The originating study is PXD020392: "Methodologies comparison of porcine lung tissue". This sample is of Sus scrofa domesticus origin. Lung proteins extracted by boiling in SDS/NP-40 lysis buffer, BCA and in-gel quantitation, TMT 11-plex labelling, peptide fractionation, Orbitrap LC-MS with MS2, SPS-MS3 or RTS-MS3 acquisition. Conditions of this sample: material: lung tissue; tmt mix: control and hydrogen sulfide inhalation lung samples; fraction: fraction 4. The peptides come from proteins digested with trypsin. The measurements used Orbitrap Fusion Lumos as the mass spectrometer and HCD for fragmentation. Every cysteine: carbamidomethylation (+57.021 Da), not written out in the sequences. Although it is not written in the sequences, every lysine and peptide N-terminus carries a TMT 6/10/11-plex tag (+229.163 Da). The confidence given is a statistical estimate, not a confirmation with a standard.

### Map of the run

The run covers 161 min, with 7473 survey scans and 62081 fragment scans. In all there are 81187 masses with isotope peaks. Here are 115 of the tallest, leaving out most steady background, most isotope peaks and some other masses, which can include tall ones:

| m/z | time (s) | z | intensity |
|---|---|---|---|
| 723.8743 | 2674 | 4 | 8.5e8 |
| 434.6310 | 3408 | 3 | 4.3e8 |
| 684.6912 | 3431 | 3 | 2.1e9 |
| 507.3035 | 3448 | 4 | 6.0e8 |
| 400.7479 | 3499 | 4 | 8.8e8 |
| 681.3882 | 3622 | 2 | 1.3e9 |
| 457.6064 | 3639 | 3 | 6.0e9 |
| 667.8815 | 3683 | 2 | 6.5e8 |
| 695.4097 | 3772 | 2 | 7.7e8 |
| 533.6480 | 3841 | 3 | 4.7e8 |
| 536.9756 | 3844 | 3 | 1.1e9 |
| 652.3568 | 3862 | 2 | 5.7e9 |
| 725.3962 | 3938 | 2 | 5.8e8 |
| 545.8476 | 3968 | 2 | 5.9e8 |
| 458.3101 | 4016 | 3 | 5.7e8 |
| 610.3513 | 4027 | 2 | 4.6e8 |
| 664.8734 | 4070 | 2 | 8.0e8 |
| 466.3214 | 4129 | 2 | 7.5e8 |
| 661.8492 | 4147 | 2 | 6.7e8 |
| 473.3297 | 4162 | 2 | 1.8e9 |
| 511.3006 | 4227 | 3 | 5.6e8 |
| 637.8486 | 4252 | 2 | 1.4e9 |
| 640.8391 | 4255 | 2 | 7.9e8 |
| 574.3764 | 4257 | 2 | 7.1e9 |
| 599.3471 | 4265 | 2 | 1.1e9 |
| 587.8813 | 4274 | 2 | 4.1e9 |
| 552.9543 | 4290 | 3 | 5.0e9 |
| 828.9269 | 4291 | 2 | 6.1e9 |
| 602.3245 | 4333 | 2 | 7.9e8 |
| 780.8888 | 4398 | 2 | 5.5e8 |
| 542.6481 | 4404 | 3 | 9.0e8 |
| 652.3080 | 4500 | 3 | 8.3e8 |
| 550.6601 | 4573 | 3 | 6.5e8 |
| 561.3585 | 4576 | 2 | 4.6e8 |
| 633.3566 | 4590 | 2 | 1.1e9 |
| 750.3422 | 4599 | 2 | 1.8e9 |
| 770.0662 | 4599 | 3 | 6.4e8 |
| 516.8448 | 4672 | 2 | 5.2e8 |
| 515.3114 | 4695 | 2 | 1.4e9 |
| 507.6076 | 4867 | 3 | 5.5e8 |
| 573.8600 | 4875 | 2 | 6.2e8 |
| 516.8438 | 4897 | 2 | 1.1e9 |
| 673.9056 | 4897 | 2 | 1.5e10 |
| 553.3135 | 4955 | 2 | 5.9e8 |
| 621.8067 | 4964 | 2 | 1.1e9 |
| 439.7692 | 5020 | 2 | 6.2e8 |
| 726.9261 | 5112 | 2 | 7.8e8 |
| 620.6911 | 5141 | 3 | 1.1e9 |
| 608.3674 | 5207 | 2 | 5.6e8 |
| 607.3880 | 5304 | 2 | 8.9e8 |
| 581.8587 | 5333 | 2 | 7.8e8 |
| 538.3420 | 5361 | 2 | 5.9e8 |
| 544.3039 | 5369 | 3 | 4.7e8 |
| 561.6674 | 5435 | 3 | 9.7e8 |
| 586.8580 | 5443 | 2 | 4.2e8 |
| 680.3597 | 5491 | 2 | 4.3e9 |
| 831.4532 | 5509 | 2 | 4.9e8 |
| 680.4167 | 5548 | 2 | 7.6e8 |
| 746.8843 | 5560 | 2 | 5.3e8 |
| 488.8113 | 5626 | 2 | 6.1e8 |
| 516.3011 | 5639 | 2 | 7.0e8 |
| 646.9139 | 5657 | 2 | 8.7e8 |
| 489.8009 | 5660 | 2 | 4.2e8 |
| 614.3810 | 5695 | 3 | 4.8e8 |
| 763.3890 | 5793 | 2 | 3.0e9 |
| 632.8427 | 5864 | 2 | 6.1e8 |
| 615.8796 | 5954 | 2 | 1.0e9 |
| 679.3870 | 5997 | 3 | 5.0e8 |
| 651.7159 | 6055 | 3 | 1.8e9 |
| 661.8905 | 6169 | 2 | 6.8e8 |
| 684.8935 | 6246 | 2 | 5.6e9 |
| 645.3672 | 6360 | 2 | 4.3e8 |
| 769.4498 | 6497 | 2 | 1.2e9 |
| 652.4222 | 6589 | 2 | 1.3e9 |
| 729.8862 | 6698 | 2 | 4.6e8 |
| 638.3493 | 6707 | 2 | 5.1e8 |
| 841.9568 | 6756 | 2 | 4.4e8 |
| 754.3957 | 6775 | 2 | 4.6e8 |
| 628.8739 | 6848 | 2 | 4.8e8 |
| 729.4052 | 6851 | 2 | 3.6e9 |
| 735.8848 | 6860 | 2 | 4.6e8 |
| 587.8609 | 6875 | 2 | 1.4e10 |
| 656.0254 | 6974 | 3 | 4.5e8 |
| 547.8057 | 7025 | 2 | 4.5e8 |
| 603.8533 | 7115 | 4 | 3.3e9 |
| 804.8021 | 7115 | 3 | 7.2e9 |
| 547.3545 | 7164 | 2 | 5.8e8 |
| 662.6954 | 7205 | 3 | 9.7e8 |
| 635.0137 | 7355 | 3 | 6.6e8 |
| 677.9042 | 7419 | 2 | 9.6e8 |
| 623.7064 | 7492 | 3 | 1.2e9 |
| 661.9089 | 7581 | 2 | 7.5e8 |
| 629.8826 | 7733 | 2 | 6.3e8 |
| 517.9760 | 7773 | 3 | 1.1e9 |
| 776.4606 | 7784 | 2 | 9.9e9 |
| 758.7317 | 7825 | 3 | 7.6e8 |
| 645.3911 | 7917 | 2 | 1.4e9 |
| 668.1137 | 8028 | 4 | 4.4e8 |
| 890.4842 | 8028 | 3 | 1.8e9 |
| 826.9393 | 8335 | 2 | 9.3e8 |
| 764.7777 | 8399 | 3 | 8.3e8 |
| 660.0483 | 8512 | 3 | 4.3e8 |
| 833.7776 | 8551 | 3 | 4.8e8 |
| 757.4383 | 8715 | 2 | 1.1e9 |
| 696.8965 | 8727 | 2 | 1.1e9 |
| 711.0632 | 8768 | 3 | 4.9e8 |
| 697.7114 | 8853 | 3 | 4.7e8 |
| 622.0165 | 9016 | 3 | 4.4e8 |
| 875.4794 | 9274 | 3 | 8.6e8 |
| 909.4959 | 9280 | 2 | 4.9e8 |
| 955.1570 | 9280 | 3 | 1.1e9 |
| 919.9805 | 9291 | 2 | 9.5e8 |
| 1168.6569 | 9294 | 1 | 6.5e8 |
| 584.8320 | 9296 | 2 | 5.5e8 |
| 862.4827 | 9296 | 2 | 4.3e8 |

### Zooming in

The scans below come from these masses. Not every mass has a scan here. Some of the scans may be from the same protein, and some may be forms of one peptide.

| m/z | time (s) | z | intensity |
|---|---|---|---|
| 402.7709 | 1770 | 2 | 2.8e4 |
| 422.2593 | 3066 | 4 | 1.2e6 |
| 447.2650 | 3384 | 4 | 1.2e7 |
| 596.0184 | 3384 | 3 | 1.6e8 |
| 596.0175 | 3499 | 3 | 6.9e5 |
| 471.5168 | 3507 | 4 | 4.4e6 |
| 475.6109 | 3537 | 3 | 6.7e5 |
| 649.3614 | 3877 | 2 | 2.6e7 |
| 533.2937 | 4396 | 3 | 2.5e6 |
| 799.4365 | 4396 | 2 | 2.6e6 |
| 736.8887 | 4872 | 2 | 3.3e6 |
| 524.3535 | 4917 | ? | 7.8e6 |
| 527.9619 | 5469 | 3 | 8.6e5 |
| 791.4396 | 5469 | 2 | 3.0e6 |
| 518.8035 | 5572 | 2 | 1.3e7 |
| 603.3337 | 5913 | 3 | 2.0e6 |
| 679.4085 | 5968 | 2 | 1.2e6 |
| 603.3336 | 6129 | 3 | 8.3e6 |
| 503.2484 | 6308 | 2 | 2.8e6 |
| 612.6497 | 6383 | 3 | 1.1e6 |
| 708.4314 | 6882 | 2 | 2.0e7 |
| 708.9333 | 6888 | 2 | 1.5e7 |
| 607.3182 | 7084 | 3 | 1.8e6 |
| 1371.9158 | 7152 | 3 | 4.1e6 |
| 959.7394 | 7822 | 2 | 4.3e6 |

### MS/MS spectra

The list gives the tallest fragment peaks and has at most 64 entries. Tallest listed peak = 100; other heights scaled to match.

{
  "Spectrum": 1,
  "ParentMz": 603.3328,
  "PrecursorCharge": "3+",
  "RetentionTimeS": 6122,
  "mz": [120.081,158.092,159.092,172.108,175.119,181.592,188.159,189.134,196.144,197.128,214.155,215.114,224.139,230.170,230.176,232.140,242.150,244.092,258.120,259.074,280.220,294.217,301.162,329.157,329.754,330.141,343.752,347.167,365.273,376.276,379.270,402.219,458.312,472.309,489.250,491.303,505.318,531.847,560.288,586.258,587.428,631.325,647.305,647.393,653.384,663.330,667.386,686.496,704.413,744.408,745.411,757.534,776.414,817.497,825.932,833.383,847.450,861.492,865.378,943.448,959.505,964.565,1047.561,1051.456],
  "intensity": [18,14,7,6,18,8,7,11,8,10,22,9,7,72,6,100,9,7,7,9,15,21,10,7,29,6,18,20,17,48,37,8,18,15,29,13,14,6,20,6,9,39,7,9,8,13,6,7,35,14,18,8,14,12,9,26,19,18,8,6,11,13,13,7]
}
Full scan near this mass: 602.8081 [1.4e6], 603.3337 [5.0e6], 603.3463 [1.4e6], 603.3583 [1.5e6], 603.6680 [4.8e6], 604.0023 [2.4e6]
Sequence: KVAWFDQQN[Deamidated]GR (99%)
Protein: H1.10 linker histone (H1-10, A0A4X1TWR8)
Explained peaks: 120.081 -> Imm-F, 158.092 -> y1-NH3, 159.092 -> Imm-W, 175.119 -> y1, 215.114 -> y2-NH3, 230.170 -> whole tag, 232.140 -> y2, 294.217 -> b1(2+), 329.157 -> y3-H2O, 330.141 -> y3-NH3, 343.752 -> b2(2+), 347.167 -> y3, 379.270 -> b3(2+), 472.309 -> b4(2+), 586.258 -> y5-NH3, 587.428 -> b1, 667.386 -> b7(2+), 686.496 -> b2, 757.534 -> b3, 865.378 -> y7, 1051.456 -> y8

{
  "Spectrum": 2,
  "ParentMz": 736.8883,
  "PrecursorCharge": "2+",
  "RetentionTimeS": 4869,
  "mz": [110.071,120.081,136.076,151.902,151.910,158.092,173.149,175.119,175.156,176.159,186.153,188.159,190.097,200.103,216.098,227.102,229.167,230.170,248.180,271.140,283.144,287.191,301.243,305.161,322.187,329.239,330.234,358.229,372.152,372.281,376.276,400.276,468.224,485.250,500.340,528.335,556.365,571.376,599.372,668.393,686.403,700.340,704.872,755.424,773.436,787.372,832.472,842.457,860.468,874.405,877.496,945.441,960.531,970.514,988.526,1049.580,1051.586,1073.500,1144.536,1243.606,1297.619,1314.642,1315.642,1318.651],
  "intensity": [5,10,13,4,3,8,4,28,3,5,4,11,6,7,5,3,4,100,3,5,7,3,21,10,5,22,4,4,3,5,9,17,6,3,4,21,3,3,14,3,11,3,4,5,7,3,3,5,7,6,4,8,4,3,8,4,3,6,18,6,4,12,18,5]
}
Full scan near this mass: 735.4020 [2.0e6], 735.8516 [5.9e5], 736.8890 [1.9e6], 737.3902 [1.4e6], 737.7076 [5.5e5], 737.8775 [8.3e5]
Sequence: VAQASSSQYFR (99%)
Protein: mitogen-activated protein kinase kinase kinase (MAP3K5, A0A0B8RZE0)
Explained peaks: 120.081 -> Imm-F, 136.076 -> Imm-Y, 158.092 -> y1-NH3, 175.119 -> y1, 200.103 -> int(AQ), 216.098 -> int(SQ), 230.170 -> whole tag, 271.140 -> int(AQA), 301.243 -> a1, 305.161 -> y2-NH3, 322.187 -> y2, 329.239 -> b1, 372.281 -> a2, 400.276 -> b2, 468.224 -> y3-NH3, 485.250 -> y3, 500.340 -> a3, 528.335 -> b3, 571.376 -> a4, 599.372 -> b4, 668.393 -> b5-H2O, 686.403 -> b5, 700.340 -> y5, 755.424 -> b6-H2O, 773.436 -> b6, 787.372 -> y6, 832.472 -> a7, 842.457 -> b7-H2O, 860.468 -> b7, 874.405 -> y7, 945.441 -> y8, 960.531 -> a8, 970.514 -> b8-H2O, 988.526 -> b8, 1073.500 -> y9, 1144.536 -> y10

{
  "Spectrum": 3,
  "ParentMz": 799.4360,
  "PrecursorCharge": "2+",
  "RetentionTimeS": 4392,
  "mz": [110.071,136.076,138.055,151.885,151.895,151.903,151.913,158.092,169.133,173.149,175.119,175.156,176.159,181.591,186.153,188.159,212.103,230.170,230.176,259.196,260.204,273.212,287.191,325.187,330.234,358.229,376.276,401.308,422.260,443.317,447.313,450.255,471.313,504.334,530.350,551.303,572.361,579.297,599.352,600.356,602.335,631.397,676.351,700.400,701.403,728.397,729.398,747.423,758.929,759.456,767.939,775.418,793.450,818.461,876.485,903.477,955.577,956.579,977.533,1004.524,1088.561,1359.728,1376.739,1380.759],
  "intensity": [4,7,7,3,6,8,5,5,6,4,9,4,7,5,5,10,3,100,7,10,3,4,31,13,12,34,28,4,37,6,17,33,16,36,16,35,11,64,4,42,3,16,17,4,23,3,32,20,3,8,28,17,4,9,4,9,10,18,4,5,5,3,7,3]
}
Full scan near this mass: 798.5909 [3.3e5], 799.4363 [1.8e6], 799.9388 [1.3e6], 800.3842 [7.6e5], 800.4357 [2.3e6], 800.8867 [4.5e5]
Sequence: GYEPVQTM[Oxidation]AK (99%)
Protein: Epidermal growth factor receptor kinase substrate 8-like protein 2 (EPS8L2, A0A5G2QJE4)
Explained peaks: 136.076 -> Imm-Y, 230.170 -> whole tag, 259.196 -> a1, 287.191 -> b1, 325.187 -> int(PVQ), 376.276 -> y1, 422.260 -> a2, 447.313 -> y2, 450.255 -> b2, 530.350 -> y3-CH4SO, 551.303 -> a3, 579.297 -> b3, 631.397 -> y4-CH4SO, 676.351 -> b4, 747.423 -> a5, 759.456 -> y5-CH4SO, 775.418 -> b5, 903.477 -> b6, 955.577 -> y7-CH4SO, 1004.524 -> b7

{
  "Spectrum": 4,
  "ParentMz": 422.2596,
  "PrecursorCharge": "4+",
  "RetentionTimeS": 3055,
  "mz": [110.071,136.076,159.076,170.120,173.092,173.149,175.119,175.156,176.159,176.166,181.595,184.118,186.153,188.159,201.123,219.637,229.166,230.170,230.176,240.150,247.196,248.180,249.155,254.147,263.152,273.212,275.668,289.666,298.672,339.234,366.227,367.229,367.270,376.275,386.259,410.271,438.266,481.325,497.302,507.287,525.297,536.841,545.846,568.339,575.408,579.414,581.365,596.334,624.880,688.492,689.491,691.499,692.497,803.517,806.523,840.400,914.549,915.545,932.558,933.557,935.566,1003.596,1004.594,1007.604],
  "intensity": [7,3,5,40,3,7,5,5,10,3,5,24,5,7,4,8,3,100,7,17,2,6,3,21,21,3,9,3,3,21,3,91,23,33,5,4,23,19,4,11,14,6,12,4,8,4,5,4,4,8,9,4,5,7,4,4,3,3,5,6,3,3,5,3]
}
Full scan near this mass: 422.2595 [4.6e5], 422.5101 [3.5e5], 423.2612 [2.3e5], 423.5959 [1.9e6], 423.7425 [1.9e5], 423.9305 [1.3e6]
Sequence: HASAEDIKK (99%)
Protein: DnaJ heat shock protein family (Hsp40) member B6 (DNAJB6, A0A8D1DIE3)
Explained peaks: 110.071 -> Imm-H, 159.076 -> int(AS), 184.118 -> b1(2+), 219.637 -> b2(2+), 230.170 -> whole tag, 254.147 -> b3-H2O(2+), 263.152 -> b3(2+), 289.666 -> b4-H2O(2+), 298.672 -> b4(2+), 339.234 -> a1, 367.229 -> b1, 367.270 -> y2(2+), 376.275 -> y1, 410.271 -> a2, 438.266 -> b2, 481.325 -> y4(2+), 497.302 -> a3, 507.287 -> b3-H2O, 525.297 -> b3, 536.841 -> y5-H2O(2+), 545.846 -> y5(2+), 568.339 -> a4, 581.365 -> y6(2+), 596.334 -> b4, 624.880 -> y7(2+), 840.400 -> b6

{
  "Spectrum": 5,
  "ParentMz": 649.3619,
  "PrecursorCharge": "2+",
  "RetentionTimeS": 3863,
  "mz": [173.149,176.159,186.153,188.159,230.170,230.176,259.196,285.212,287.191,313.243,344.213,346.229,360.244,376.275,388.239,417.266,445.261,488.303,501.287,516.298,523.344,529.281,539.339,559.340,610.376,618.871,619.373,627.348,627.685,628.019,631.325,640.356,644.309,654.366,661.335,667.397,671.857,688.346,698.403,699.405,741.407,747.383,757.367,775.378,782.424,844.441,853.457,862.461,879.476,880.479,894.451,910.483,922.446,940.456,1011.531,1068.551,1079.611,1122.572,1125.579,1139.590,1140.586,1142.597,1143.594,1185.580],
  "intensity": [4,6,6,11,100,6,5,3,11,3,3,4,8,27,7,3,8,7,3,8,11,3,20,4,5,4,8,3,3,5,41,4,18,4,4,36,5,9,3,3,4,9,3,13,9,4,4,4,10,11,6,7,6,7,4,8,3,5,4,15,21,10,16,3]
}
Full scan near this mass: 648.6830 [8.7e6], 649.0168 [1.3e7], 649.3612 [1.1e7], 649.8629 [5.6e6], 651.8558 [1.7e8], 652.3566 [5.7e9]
Sequence: GTGAN[Deamidated]GSFK (99%)
Protein: H1.10 linker histone (H1-10, A0A4X1TWR8)
Explained peaks: 230.170 -> whole tag, 259.196 -> a1, 287.191 -> b1, 360.244 -> a2, 376.275 -> y1, 388.239 -> b2, 417.266 -> a3, 445.261 -> b3, 488.303 -> a4, 516.298 -> b4, 523.344 -> y2, 610.376 -> y3, 631.325 -> b5, 640.356 -> p-H2O(2+), 667.397 -> y4, 688.346 -> b6, 747.383 -> a7, 757.367 -> b7-H2O, 775.378 -> b7, 782.424 -> y5, 853.457 -> y6, 894.451 -> a8, 910.483 -> y7, 922.446 -> b8, 1011.531 -> y8

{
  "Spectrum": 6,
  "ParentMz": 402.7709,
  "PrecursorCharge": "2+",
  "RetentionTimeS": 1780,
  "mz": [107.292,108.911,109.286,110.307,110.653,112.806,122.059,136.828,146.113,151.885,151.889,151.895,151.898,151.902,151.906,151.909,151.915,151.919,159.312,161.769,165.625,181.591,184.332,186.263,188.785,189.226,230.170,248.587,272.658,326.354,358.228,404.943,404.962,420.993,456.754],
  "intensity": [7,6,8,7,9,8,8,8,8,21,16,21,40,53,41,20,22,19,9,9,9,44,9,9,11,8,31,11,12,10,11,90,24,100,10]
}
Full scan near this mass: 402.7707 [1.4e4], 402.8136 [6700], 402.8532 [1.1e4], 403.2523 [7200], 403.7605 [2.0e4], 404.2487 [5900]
Sequence: unassigned

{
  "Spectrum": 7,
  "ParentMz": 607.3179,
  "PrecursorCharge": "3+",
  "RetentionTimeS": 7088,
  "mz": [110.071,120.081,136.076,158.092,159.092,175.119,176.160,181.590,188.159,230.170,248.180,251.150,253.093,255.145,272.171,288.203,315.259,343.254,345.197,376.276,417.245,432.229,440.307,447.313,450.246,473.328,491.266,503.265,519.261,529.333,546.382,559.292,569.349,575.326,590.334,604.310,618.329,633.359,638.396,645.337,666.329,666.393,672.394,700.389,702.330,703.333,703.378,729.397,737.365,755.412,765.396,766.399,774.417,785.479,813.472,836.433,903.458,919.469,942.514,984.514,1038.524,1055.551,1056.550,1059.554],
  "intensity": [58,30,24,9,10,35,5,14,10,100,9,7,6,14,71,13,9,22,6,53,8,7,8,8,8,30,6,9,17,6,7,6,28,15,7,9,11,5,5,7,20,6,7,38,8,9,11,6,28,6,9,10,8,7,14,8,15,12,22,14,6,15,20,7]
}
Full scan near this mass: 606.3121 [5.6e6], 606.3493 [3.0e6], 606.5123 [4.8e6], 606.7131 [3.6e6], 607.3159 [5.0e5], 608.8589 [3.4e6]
Sequence: MWGVAEFHCPK (99%)
Protein: Shiftless antiviral inhibitor of ribosomal frameshifting (A0A8D0SN20)
Explained peaks: 110.071 -> Imm-H, 120.081 -> Imm-F, 159.092 -> Imm-W, 230.170 -> whole tag, 376.276 -> y1, 473.328 -> y2, 604.310 -> b3, 633.359 -> y3, 703.378 -> b4, 774.417 -> b5, 903.458 -> b6
Probable co-eluting peptide: DSSVFILGNTDRPDASAVHLHDFQR, 5+, precursor 606.11. Ions: 175.119 -> y1, 432.229 -> b2, 450.246 -> y3, 519.261 -> b3, 618.329 -> b4, 702.330 -> y5, 765.396 -> b5

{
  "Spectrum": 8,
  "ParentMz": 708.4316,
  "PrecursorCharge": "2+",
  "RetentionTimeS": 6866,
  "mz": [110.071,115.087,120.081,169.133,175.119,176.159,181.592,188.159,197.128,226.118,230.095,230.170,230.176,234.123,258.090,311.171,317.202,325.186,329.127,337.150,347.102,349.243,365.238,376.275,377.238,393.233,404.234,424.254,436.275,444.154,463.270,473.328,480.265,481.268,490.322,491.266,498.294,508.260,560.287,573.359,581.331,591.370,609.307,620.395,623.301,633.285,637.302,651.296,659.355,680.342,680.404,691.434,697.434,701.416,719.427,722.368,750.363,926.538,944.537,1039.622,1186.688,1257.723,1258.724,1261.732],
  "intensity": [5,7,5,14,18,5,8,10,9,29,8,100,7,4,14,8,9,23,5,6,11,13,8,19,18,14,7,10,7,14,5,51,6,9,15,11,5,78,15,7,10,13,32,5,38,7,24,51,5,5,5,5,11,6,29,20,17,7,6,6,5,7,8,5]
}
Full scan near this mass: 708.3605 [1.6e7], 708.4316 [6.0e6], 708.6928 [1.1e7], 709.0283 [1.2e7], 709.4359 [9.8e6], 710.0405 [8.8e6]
Sequence: FLTQPQVVVR (99%)
Protein: Synaptogyrin (SYNGR2, A0A4X1UQJ6)
Explained peaks: 120.081 -> Imm-F, 175.119 -> y1, 230.170 -> whole tag, 349.243 -> a1, 377.238 -> b1, 490.322 -> b2, 573.359 -> b3-H2O, 591.370 -> b3, 680.404 -> y6-NH3, 691.434 -> a4, 697.434 -> y6, 701.416 -> b4-H2O, 719.427 -> b4, 926.538 -> y8, 944.537 -> b6, 1039.622 -> y9

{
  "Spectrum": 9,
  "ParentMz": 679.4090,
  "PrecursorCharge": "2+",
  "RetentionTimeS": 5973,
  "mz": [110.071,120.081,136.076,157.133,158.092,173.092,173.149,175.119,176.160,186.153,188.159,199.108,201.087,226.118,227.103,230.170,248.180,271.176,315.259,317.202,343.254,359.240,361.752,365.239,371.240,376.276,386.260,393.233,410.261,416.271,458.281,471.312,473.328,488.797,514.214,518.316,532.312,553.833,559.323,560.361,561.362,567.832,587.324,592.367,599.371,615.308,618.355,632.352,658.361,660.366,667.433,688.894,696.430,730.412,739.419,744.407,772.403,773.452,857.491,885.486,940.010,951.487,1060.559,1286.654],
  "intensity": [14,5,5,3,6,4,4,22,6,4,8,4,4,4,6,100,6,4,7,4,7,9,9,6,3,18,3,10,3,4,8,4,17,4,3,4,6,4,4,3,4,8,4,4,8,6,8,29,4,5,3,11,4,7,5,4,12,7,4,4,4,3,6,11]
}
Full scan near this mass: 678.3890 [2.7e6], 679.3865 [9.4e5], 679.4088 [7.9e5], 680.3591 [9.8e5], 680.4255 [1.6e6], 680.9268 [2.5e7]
Sequence: LDEANLPK (99%)
Protein: Tumor necrosis factor alpha-induced protein 3 (A0A480JSM9)
Explained peaks: 230.170 -> whole tag, 315.259 -> a1, 343.254 -> b1, 376.276 -> y1, 458.281 -> b2, 473.328 -> y2, 587.324 -> b3, 658.361 -> b4, 744.407 -> a5, 772.403 -> b5, 857.491 -> a6, 885.486 -> b6
Probable co-eluting peptide: YKPESAELTAEAIR, 3+, precursor 679.39. Ions: 175.119 -> y1, 359.240 -> y3, 559.323 -> y5, 660.366 -> y6, 773.452 -> y7, 1060.559 -> y10, 1286.654 -> y12

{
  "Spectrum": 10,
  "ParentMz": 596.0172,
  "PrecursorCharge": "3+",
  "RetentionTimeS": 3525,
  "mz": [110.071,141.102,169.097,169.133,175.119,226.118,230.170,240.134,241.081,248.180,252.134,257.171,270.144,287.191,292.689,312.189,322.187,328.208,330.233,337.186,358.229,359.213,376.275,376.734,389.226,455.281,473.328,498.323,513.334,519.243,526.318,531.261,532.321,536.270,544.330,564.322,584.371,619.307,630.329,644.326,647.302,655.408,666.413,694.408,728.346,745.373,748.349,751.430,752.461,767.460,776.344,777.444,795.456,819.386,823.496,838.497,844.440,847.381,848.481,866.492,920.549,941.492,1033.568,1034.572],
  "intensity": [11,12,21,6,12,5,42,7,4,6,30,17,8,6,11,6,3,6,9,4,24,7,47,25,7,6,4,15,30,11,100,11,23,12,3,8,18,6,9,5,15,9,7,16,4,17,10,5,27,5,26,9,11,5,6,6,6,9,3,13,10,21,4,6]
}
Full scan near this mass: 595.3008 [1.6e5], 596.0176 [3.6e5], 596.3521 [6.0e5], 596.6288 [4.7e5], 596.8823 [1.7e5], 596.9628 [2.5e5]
Sequence: GAPAPATAPAPAAHK (99%)
Protein: H1.10 linker histone (H1-10, A0A4X1TWR8)
Explained peaks: 110.071 -> Imm-H, 141.102 -> int(AP-CO), 169.097 -> int(AP), 230.170 -> whole tag, 240.134 -> int(APA), 252.134 -> int(PAT-H2O), 257.171 -> y2(2+), 270.144 -> int(PAT), 287.191 -> b1, 292.689 -> y3(2+), 328.208 -> y4(2+), 330.233 -> a2, 337.186 -> int(APAP), 358.229 -> b2, 376.275 -> y1, 376.734 -> y5(2+), 455.281 -> b3, 498.323 -> a4, 513.334 -> y2, 526.318 -> b4, 584.371 -> y3, 655.408 -> y4, 666.413 -> a6, 694.408 -> b6, 752.461 -> y5, 767.460 -> a7, 777.444 -> b7-H2O, 795.456 -> b7, 823.496 -> y6, 838.497 -> a8, 848.481 -> b8-H2O, 866.492 -> b8, 920.549 -> y7

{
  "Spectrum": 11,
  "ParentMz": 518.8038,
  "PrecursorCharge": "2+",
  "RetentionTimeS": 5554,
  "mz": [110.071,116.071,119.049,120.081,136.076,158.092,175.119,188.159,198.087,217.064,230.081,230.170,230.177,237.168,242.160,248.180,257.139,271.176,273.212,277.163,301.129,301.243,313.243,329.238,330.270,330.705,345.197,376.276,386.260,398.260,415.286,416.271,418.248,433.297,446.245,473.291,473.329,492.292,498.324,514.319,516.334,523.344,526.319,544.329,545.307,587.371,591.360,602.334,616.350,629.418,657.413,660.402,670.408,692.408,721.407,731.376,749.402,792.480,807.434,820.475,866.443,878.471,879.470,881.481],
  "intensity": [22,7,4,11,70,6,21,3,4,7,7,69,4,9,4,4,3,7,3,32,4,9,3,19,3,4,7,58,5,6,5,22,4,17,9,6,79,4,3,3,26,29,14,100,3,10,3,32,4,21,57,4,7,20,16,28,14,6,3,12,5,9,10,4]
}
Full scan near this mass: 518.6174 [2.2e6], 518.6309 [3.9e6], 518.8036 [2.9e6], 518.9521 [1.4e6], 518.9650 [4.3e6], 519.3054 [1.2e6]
Sequence: DTVGFLR (90%)
Protein: Epidermal growth factor receptor kinase substrate 8-like protein 2 (EPS8L2, A0A5G2QJE4)
Explained peaks: 120.081 -> Imm-F, 158.092 -> y1-NH3, 175.119 -> y1, 230.170 -> whole tag, 271.176 -> y2-NH3, 345.197 -> b1, 418.248 -> a2, 446.245 -> b2, 492.292 -> y4, 545.307 -> b3, 591.360 -> y5, 602.334 -> b4, 692.408 -> y6, 721.407 -> a5, 749.402 -> b5
Probable co-eluting peptide: VSQLYM[Oxidation]NPK, 3+, precursor 518.63. Ions: 376.276 -> y1, 416.271 -> b2, 473.329 -> y2, 544.329 -> b3, 587.371 -> y3, 657.413 -> b4, 820.475 -> b5

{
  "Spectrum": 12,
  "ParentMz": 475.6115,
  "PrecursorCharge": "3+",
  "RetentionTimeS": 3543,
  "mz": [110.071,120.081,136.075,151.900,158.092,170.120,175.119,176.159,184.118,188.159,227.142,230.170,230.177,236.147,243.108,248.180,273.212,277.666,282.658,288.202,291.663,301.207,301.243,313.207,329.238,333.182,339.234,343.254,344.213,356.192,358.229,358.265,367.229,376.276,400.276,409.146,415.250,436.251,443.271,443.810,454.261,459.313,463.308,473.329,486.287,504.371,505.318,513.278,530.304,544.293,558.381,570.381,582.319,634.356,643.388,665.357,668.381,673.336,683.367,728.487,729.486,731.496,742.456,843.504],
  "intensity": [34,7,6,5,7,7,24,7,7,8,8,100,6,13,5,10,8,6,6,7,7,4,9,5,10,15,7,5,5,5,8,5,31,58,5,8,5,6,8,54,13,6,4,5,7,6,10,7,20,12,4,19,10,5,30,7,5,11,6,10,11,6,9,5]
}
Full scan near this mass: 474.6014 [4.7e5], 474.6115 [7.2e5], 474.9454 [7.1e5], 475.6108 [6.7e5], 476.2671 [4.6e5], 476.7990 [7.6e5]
Sequence: HSQTVLNQLR (99%)
Protein: Epidermal growth factor receptor kinase substrate 8-like protein 2 (EPS8L2, A0A5G2QJE4)
Explained peaks: 110.071 -> Imm-H, 158.092 -> y1-NH3, 175.119 -> y1, 184.118 -> b1(2+), 230.170 -> whole tag, 282.658 -> b3-H2O(2+), 288.202 -> y2, 291.663 -> b3(2+), 333.182 -> b4-H2O(2+), 339.234 -> a1, 356.192 -> int(LNQ), 367.229 -> b1, 436.251 -> b2-H2O, 454.261 -> b2, 486.287 -> y8(2+), 513.278 -> y4-NH3, 530.304 -> y4, 582.319 -> b3, 643.388 -> y5, 665.357 -> b4-H2O, 683.367 -> b4, 742.456 -> y6, 843.504 -> y7

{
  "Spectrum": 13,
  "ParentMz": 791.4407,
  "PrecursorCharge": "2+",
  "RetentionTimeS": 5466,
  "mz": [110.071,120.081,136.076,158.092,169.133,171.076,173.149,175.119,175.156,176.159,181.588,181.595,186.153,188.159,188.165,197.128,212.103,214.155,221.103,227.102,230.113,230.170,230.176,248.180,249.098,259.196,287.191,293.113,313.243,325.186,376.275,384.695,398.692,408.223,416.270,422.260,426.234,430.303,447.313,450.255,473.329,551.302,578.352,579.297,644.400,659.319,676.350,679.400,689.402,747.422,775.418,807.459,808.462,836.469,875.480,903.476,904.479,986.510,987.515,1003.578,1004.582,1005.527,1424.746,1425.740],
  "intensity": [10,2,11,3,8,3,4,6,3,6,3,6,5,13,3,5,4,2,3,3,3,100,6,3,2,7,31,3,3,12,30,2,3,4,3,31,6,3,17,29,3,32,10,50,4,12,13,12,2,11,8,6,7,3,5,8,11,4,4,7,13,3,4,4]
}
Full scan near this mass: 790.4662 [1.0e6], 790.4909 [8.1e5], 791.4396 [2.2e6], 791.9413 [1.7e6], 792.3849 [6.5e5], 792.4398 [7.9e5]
Against scan 3, this peptide measures about 15.99 Da lighter. The peaks in common include scan 3's b1, b2, b3, b4, b5, b6, y1 and y2.
Sequence: GYEPVQTMAK (99%)
Protein: Epidermal growth factor receptor kinase substrate 8-like protein 2 (EPS8L2, A0A5G2QJE4)
Explained peaks: 136.076 -> Imm-Y, 169.133 -> int(PV-CO), 197.128 -> int(PV), 212.103 -> int(QT-H2O), 227.102 -> int(EP), 230.113 -> int(QT), 230.170 -> whole tag, 259.196 -> a1, 287.191 -> b1, 293.113 -> int(YE), 325.186 -> int(PVQ), 376.275 -> y1, 422.260 -> a2, 426.234 -> int(PVQT), 447.313 -> y2, 450.255 -> b2, 551.302 -> a3, 578.352 -> y3, 579.297 -> b3, 676.350 -> b4, 679.400 -> y4, 747.422 -> a5, 775.418 -> b5, 807.459 -> y5, 875.480 -> a6, 903.476 -> b6, 986.510 -> b7-H2O, 987.515 -> b7-H2O 13C, 1003.578 -> y7

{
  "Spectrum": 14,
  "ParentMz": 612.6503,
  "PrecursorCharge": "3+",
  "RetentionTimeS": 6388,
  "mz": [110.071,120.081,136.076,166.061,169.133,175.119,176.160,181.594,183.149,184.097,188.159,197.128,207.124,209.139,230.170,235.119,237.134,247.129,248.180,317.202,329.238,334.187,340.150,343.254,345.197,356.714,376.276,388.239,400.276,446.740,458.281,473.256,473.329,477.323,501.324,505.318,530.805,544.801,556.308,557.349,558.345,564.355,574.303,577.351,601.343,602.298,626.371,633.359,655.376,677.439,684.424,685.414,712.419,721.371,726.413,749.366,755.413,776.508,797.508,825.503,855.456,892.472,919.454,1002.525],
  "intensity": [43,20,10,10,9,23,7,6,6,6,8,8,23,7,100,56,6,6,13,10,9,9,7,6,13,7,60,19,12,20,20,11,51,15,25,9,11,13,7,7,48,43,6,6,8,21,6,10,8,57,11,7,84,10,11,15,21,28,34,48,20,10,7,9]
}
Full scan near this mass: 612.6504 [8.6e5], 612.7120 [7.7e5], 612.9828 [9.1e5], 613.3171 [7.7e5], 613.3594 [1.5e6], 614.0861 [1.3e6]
Against scan 7, the neutral mass is about 16.00 Da heavier. Recurring here: that scan's y1, y2 and y3. Shifted by that mass: that scan's b6 to 919.454.
Sequence: M[Oxidation]WGVAEFHCPK (90%)
Protein: Shiftless antiviral inhibitor of ribosomal frameshifting (A0A8D0SN20)
Explained peaks: 110.071 -> Imm-H, 120.081 -> Imm-F, 230.170 -> whole tag, 376.276 -> y1, 473.329 -> y2, 556.308 -> b3-CH4SO, 602.298 -> b8(2+), 633.359 -> y3, 655.376 -> b4-CH4SO, 721.371 -> y10-H2O(2+), 726.413 -> b5-CH4SO, 855.456 -> b6-CH4SO, 919.454 -> b6, 1002.525 -> b7-CH4SO
Probable co-eluting peptide: SALGPGIPHVISTK, 3+, precursor 612.38. Ions: 388.239 -> b2, 477.323 -> y2, 501.324 -> b3, 558.345 -> b4, 564.355 -> y3, 677.439 -> y4, 712.419 -> b6, 776.508 -> y5, 825.503 -> b7

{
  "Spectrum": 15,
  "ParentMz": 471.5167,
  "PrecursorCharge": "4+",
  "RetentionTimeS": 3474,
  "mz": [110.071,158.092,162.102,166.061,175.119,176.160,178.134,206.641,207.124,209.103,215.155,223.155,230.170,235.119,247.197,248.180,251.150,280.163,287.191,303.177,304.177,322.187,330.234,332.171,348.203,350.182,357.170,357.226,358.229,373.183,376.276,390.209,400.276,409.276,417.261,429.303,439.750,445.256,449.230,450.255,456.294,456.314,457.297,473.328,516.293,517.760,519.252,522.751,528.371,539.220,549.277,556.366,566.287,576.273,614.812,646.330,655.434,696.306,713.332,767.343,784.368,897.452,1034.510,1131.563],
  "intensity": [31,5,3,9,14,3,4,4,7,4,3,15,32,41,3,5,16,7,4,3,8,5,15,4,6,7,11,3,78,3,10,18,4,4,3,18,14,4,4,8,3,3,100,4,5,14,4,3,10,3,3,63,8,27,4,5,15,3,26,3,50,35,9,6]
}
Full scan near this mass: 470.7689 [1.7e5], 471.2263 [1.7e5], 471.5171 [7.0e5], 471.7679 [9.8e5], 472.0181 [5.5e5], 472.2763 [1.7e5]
Sequence: QVVVPPHLAHGESGAR (99%)
Protein: peptidylprolyl isomerase (FKBP10, A0A8D1J7R8)
Explained peaks: 110.071 -> Imm-H, 158.092 -> y1-NH3, 175.119 -> y1, 207.124 -> int(PH-CO), 209.103 -> int(AH), 223.155 -> int(HL-CO), 230.170 -> whole tag, 235.119 -> int(PH), 251.150 -> int(HL), 303.177 -> y3, 322.187 -> int(HLA), 330.234 -> a1, 332.171 -> int(PPH), 348.203 -> int(PHL), 357.170 -> y7(2+), 358.229 -> b1, 373.183 -> y4-NH3, 390.209 -> y4, 429.303 -> a2, 445.256 -> int(PPHL), 449.230 -> y9(2+), 457.297 -> b2, 516.293 -> int(PPHLA), 517.760 -> y10(2+), 519.252 -> y5, 528.371 -> a3, 556.366 -> b3, 566.287 -> y11(2+), 576.273 -> y6, 614.812 -> y12(2+), 655.434 -> b4, 696.306 -> y7-NH3, 713.332 -> y7, 767.343 -> y8-NH3, 784.368 -> y8, 897.452 -> y9, 1034.510 -> y10, 1131.563 -> y11

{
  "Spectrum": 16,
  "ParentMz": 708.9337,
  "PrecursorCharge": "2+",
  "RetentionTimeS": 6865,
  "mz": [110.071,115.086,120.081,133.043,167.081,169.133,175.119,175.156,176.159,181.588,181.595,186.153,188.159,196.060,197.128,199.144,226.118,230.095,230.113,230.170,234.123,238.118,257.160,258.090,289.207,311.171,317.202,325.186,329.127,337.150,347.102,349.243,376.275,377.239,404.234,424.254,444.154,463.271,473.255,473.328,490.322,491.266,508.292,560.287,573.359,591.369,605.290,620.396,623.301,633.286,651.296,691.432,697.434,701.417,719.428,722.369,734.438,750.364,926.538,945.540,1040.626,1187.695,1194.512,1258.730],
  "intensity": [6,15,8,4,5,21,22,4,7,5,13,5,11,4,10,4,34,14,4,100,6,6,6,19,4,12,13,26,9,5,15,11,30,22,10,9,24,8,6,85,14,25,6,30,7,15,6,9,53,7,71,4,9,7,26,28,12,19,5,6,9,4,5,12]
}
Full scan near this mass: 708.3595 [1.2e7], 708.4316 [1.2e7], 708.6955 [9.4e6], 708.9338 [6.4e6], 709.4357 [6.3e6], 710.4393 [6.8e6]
Sequence: FLTQPQVVVR via the M+1 peak (70%)
Protein: Synaptogyrin (SYNGR2, A0A4X1UQJ6), if the peptide is right
Explained peaks: 120.081 -> Imm-F, 175.119 -> y1, 230.170 -> whole tag, 257.160 -> y2-NH3, 349.243 -> a1, 377.239 -> b1, 490.322 -> b2, 573.359 -> b3-H2O, 591.369 -> b3, 691.432 -> a4, 697.434 -> y6, 701.417 -> b4-H2O, 719.428 -> b4, 926.538 -> y8

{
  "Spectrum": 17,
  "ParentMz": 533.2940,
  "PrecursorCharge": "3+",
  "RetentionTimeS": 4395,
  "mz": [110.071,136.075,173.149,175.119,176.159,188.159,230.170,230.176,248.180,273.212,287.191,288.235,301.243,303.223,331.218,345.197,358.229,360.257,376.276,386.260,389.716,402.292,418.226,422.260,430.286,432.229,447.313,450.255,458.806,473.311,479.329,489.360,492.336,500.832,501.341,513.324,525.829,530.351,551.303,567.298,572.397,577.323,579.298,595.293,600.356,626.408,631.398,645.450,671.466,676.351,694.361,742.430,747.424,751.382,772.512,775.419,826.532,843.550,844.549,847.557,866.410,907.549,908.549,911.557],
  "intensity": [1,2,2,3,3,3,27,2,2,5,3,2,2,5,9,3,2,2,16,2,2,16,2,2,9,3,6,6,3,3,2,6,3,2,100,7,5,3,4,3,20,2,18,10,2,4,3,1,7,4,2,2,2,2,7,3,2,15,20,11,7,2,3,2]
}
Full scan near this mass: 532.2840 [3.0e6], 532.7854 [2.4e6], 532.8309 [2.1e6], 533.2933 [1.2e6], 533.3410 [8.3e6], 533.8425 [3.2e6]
The same neutral mass as scan 3, in a different charge state and at about the same time. Recurring here: scan 3's b1, b2, b3, b4, b5, y1 and y2.
Sequence: GYEPVQTM[Oxidation]AK (99%)
Protein: Epidermal growth factor receptor kinase substrate 8-like protein 2 (EPS8L2, A0A5G2QJE4)
Explained peaks: 136.075 -> Imm-Y, 230.170 -> whole tag, 287.191 -> b1, 376.276 -> y1, 422.260 -> a2, 430.286 -> y2-NH3, 447.313 -> y2, 450.255 -> b2, 530.351 -> y3-CH4SO, 551.303 -> a3, 577.323 -> y3-NH3, 579.298 -> b3, 631.398 -> y4-CH4SO, 676.351 -> b4, 747.424 -> a5, 775.419 -> b5

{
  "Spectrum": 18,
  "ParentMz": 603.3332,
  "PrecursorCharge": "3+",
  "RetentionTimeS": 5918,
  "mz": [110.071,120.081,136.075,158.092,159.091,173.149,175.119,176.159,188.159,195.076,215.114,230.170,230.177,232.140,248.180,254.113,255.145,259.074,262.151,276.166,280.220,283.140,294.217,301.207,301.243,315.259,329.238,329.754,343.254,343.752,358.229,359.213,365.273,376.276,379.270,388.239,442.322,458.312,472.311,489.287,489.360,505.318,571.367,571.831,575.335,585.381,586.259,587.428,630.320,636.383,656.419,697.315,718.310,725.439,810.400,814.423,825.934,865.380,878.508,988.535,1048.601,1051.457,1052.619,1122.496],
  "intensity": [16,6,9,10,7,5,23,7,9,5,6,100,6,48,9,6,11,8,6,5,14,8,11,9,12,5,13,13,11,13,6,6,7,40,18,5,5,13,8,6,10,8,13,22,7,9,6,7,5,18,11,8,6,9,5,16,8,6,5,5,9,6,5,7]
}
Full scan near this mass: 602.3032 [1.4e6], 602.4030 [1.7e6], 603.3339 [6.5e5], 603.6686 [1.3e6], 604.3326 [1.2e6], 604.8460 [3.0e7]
The same precursor as scan 1, but 3 min earlier. Recurring here: that scan's b1(2+), b2(2+), b3(2+), b4(2+), y1, y2, y7 and y8.
Sequence: KVAWFDQQN[Deamidated]GR (99%)
Protein: H1.10 linker histone (H1-10, A0A4X1TWR8)
Explained peaks: 120.081 -> Imm-F, 158.092 -> y1-NH3, 159.091 -> Imm-W, 175.119 -> y1, 215.114 -> y2-NH3, 230.170 -> whole tag, 232.140 -> y2, 294.217 -> b1(2+), 343.752 -> b2(2+), 379.270 -> b3(2+), 472.311 -> b4(2+), 586.259 -> y5-NH3, 587.428 -> b1, 718.310 -> y6, 865.380 -> y7, 1051.457 -> y8, 1122.496 -> y9

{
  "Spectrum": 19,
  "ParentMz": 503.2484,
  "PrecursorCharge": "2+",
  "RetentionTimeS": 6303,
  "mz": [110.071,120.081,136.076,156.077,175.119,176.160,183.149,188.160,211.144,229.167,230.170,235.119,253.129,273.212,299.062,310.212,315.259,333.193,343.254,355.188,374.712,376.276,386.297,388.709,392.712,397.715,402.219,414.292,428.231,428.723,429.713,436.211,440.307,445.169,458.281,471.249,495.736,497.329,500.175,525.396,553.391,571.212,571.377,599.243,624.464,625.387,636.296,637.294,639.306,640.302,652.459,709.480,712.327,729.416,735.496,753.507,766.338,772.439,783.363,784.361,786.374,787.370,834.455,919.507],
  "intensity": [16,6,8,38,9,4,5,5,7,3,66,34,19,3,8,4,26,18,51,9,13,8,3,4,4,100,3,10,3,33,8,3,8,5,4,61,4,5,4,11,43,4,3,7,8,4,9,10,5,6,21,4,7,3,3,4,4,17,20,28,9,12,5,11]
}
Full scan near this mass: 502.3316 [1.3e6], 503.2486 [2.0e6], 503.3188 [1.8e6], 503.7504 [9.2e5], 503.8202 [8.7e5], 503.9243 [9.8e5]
Sequence: no confident match

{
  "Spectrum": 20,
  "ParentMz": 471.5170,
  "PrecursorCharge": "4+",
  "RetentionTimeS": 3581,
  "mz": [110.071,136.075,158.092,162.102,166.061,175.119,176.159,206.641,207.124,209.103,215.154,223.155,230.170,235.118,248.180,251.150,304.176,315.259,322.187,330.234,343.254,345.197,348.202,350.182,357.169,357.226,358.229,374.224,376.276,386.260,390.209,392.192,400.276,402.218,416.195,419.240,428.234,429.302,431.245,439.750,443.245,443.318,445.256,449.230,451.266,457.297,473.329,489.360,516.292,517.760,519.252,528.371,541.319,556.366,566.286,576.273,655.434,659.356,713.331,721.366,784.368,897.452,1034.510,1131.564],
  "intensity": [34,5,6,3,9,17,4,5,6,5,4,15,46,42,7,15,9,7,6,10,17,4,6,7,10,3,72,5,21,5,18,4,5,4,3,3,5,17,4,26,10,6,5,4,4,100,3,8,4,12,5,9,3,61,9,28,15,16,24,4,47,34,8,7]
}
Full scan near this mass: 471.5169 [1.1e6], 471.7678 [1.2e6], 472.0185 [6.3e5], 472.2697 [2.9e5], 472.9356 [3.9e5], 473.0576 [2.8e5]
The same precursor as scan 15, but 2 min later. Shared peaks include scan 15's y7(2+), y8, y9, y9(2+), y10, y10(2+), y11 and y11(2+).
Sequence: QVVVPPHLAHGESGAR (99%)
Protein: peptidylprolyl isomerase (FKBP10, A0A8D1J7R8)
Explained peaks: 110.071 -> Imm-H, 158.092 -> y1-NH3, 175.119 -> y1, 207.124 -> int(PH-CO), 209.103 -> int(AH), 223.155 -> int(HL-CO), 230.170 -> whole tag, 235.118 -> int(PH), 251.150 -> int(HL), 322.187 -> int(HLA), 330.234 -> a1, 348.202 -> int(PHL), 357.169 -> y7(2+), 358.229 -> b1, 390.209 -> y4, 419.240 -> int(PHLA), 429.302 -> a2, 445.256 -> int(PPHL), 449.230 -> y9(2+), 457.297 -> b2, 516.292 -> int(PPHLA), 517.760 -> y10(2+), 519.252 -> y5, 528.371 -> a3, 556.366 -> b3, 566.286 -> y11(2+), 576.273 -> y6, 655.434 -> b4, 713.331 -> y7, 784.368 -> y8, 897.452 -> y9, 1034.510 -> y10, 1131.564 -> y11

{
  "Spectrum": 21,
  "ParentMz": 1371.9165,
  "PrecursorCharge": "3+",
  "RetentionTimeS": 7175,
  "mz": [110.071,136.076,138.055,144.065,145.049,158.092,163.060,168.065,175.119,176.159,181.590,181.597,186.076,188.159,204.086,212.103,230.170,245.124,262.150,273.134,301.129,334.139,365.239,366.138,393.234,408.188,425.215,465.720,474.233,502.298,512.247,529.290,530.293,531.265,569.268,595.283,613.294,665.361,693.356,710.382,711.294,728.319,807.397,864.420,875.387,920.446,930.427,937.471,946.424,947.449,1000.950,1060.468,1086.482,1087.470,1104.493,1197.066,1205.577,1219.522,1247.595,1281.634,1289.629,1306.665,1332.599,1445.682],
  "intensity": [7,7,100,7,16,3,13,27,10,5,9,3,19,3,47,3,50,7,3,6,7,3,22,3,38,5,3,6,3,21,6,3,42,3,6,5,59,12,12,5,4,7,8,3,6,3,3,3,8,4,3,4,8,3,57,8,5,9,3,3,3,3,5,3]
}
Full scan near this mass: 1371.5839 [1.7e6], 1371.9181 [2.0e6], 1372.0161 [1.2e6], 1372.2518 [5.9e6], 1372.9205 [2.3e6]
Sequence: not identified

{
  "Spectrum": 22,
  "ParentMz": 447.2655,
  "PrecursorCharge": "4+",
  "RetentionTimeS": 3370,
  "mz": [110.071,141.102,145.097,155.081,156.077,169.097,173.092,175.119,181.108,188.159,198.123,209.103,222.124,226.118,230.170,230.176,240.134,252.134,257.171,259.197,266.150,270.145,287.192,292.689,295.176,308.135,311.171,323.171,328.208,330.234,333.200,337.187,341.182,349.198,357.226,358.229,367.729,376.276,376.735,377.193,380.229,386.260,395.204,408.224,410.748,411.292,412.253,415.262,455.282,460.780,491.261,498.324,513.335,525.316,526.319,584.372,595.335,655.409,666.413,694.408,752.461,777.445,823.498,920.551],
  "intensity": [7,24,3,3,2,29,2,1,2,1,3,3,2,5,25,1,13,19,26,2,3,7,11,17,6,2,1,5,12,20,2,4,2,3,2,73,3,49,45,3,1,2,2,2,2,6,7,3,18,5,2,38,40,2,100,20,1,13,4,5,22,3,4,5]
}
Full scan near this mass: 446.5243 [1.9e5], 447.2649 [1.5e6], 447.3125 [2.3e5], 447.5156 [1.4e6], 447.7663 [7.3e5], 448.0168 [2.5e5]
Same neutral mass as scan 10, at another charge, but 3 min earlier. Shared peaks include that scan's y3, y3(2+), y4, y4(2+), y5, y5(2+), y6 and y7.
Sequence: GAPAPATAPAPAAHK (99%)
Protein: H1.10 linker histone (H1-10, A0A4X1TWR8)
Explained peaks: 110.071 -> Imm-H, 141.102 -> int(AP-CO), 145.097 -> int(AT-CO), 155.081 -> int(AT-H2O), 169.097 -> int(AP), 173.092 -> int(AT), 181.108 -> int(AH-CO), 209.103 -> int(AH), 230.170 -> whole tag, 240.134 -> int(APA), 252.134 -> int(PAT-H2O), 257.171 -> y2(2+), 259.197 -> a1, 266.150 -> int(PAP), 270.145 -> int(PAT), 287.192 -> b1, 292.689 -> y3(2+), 311.171 -> int(APAA), 328.208 -> y4(2+), 330.234 -> a2, 337.187 -> int(APAP), 341.182 -> int(APAT), 358.229 -> b2, 376.276 -> y1, 376.735 -> y5(2+), 377.193 -> int(PAAH), 408.224 -> int(PAPAA), 412.253 -> y6(2+), 455.282 -> b3, 460.780 -> y7(2+), 498.324 -> a4, 513.335 -> y2, 526.319 -> b4, 584.372 -> y3, 655.409 -> y4, 666.413 -> a6, 694.408 -> b6, 752.461 -> y5, 777.445 -> b7-H2O, 823.498 -> y6, 920.551 -> y7

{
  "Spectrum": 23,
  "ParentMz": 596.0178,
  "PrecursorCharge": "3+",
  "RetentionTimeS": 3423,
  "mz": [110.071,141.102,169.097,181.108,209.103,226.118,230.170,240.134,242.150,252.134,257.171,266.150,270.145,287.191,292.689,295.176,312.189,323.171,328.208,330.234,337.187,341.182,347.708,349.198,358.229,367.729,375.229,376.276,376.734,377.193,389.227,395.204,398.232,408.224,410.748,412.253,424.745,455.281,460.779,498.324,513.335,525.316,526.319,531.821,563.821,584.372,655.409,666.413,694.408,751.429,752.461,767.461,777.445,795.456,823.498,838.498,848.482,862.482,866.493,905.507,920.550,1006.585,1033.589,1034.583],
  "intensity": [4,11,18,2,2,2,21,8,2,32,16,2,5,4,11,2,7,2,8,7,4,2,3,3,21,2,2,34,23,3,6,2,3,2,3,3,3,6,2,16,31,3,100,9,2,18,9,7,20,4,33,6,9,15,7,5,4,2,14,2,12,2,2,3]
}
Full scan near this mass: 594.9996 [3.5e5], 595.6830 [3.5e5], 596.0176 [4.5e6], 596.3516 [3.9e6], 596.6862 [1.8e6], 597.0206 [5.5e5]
The same neutral mass as scan 22, in a different charge state. The peaks in common include that scan's y4, y4(2+), y5, y5(2+), y6, y6(2+), y7 and y7(2+).
Sequence: GAPAPATAPAPAAHK (99%)
Protein: H1.10 linker histone (H1-10, A0A4X1TWR8)
Explained peaks: 110.071 -> Imm-H, 141.102 -> int(AP-CO), 169.097 -> int(AP), 181.108 -> int(AH-CO), 209.103 -> int(AH), 230.170 -> whole tag, 240.134 -> int(APA), 252.134 -> int(PAT-H2O), 257.171 -> y2(2+), 266.150 -> int(PAP), 270.145 -> int(PAT), 287.191 -> b1, 292.689 -> y3(2+), 328.208 -> y4(2+), 330.234 -> a2, 337.187 -> int(APAP), 341.182 -> int(APAT), 358.229 -> b2, 376.276 -> y1, 376.734 -> y5(2+), 377.193 -> int(PAAH), 408.224 -> int(PAPAA), 412.253 -> y6(2+), 455.281 -> b3, 460.779 -> y7(2+), 498.324 -> a4, 513.335 -> y2, 526.319 -> b4, 584.372 -> y3, 655.409 -> y4, 666.413 -> a6, 694.408 -> b6, 752.461 -> y5, 767.461 -> a7, 777.445 -> b7-H2O, 795.456 -> b7, 823.498 -> y6, 838.498 -> a8, 848.482 -> b8-H2O, 866.493 -> b8, 920.550 -> y7, 1006.585 -> a10, 1034.583 -> b10

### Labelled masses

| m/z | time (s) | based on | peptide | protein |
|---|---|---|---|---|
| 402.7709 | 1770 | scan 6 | unlabelled | - |
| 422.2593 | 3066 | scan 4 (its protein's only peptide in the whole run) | HASAEDIKK | DNAJB6 (rests on one peptide) |
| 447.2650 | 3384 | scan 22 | GAPAPATAPAPAAHK | H1-10 |
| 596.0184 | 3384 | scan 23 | GAPAPATAPAPAAHK | H1-10 |
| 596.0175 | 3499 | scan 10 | GAPAPATAPAPAAHK | H1-10 |
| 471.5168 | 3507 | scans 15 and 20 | QVVVPPHLAHGESGAR | FKBP10 |
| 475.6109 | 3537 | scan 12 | HSQTVLNQLR | EPS8L2 |
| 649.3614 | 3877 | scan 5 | GTGAN[Deamidated]GSFK | H1-10 |
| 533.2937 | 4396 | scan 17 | GYEPVQTM[Oxidation]AK | EPS8L2 |
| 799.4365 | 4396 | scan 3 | GYEPVQTM[Oxidation]AK | EPS8L2 |
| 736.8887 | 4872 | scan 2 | VAQASSSQYFR | MAP3K5 |
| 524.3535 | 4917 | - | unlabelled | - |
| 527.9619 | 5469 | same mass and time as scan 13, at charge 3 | GYEPVQTMAK | EPS8L2 |
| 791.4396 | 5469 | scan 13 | GYEPVQTMAK | EPS8L2 |
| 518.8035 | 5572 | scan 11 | DTVGFLR | EPS8L2 |
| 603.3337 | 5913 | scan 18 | KVAWFDQQN[Deamidated]GR | H1-10 |
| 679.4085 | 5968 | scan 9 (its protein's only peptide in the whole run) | LDEANLPK | Tumor necrosis factor alpha-induced protein 3 (A0A480JSM9) (rests on one peptide) |
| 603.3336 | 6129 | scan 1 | KVAWFDQQN[Deamidated]GR | H1-10 |
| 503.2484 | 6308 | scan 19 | unlabelled | - |
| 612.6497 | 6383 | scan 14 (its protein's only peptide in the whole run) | M[Oxidation]WGVAEFHCPK | Shiftless antiviral inhibitor of ribosomal frameshifting (A0A8D0SN20) (rests on one peptide) |
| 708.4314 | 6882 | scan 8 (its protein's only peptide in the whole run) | FLTQPQVVVR | SYNGR2 (rests on one peptide) |
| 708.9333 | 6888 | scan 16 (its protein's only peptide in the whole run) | FLTQPQVVVR via the M+1 peak (uncertain) | SYNGR2, if the peptide is right (rests on one peptide) |
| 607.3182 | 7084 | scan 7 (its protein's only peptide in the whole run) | MWGVAEFHCPK | Shiftless antiviral inhibitor of ribosomal frameshifting (A0A8D0SN20) (rests on one peptide) |
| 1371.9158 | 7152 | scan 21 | unlabelled | - |
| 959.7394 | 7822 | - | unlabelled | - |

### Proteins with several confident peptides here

- Scans 1, 5, 10, 18, 22 and 23: 3 peptides of H1.10 linker histone (H1-10, A0A4X1TWR8). These scans cover residues 76-86, 107-115 and 129-143 of its 214 residues.
- Scans 3, 11, 12, 13 and 17: 3 peptides of Epidermal growth factor receptor kinase substrate 8-like protein 2 (EPS8L2, A0A5G2QJE4). These scans cover residues 307-316, 561-567 and 672-681 of its 898 residues.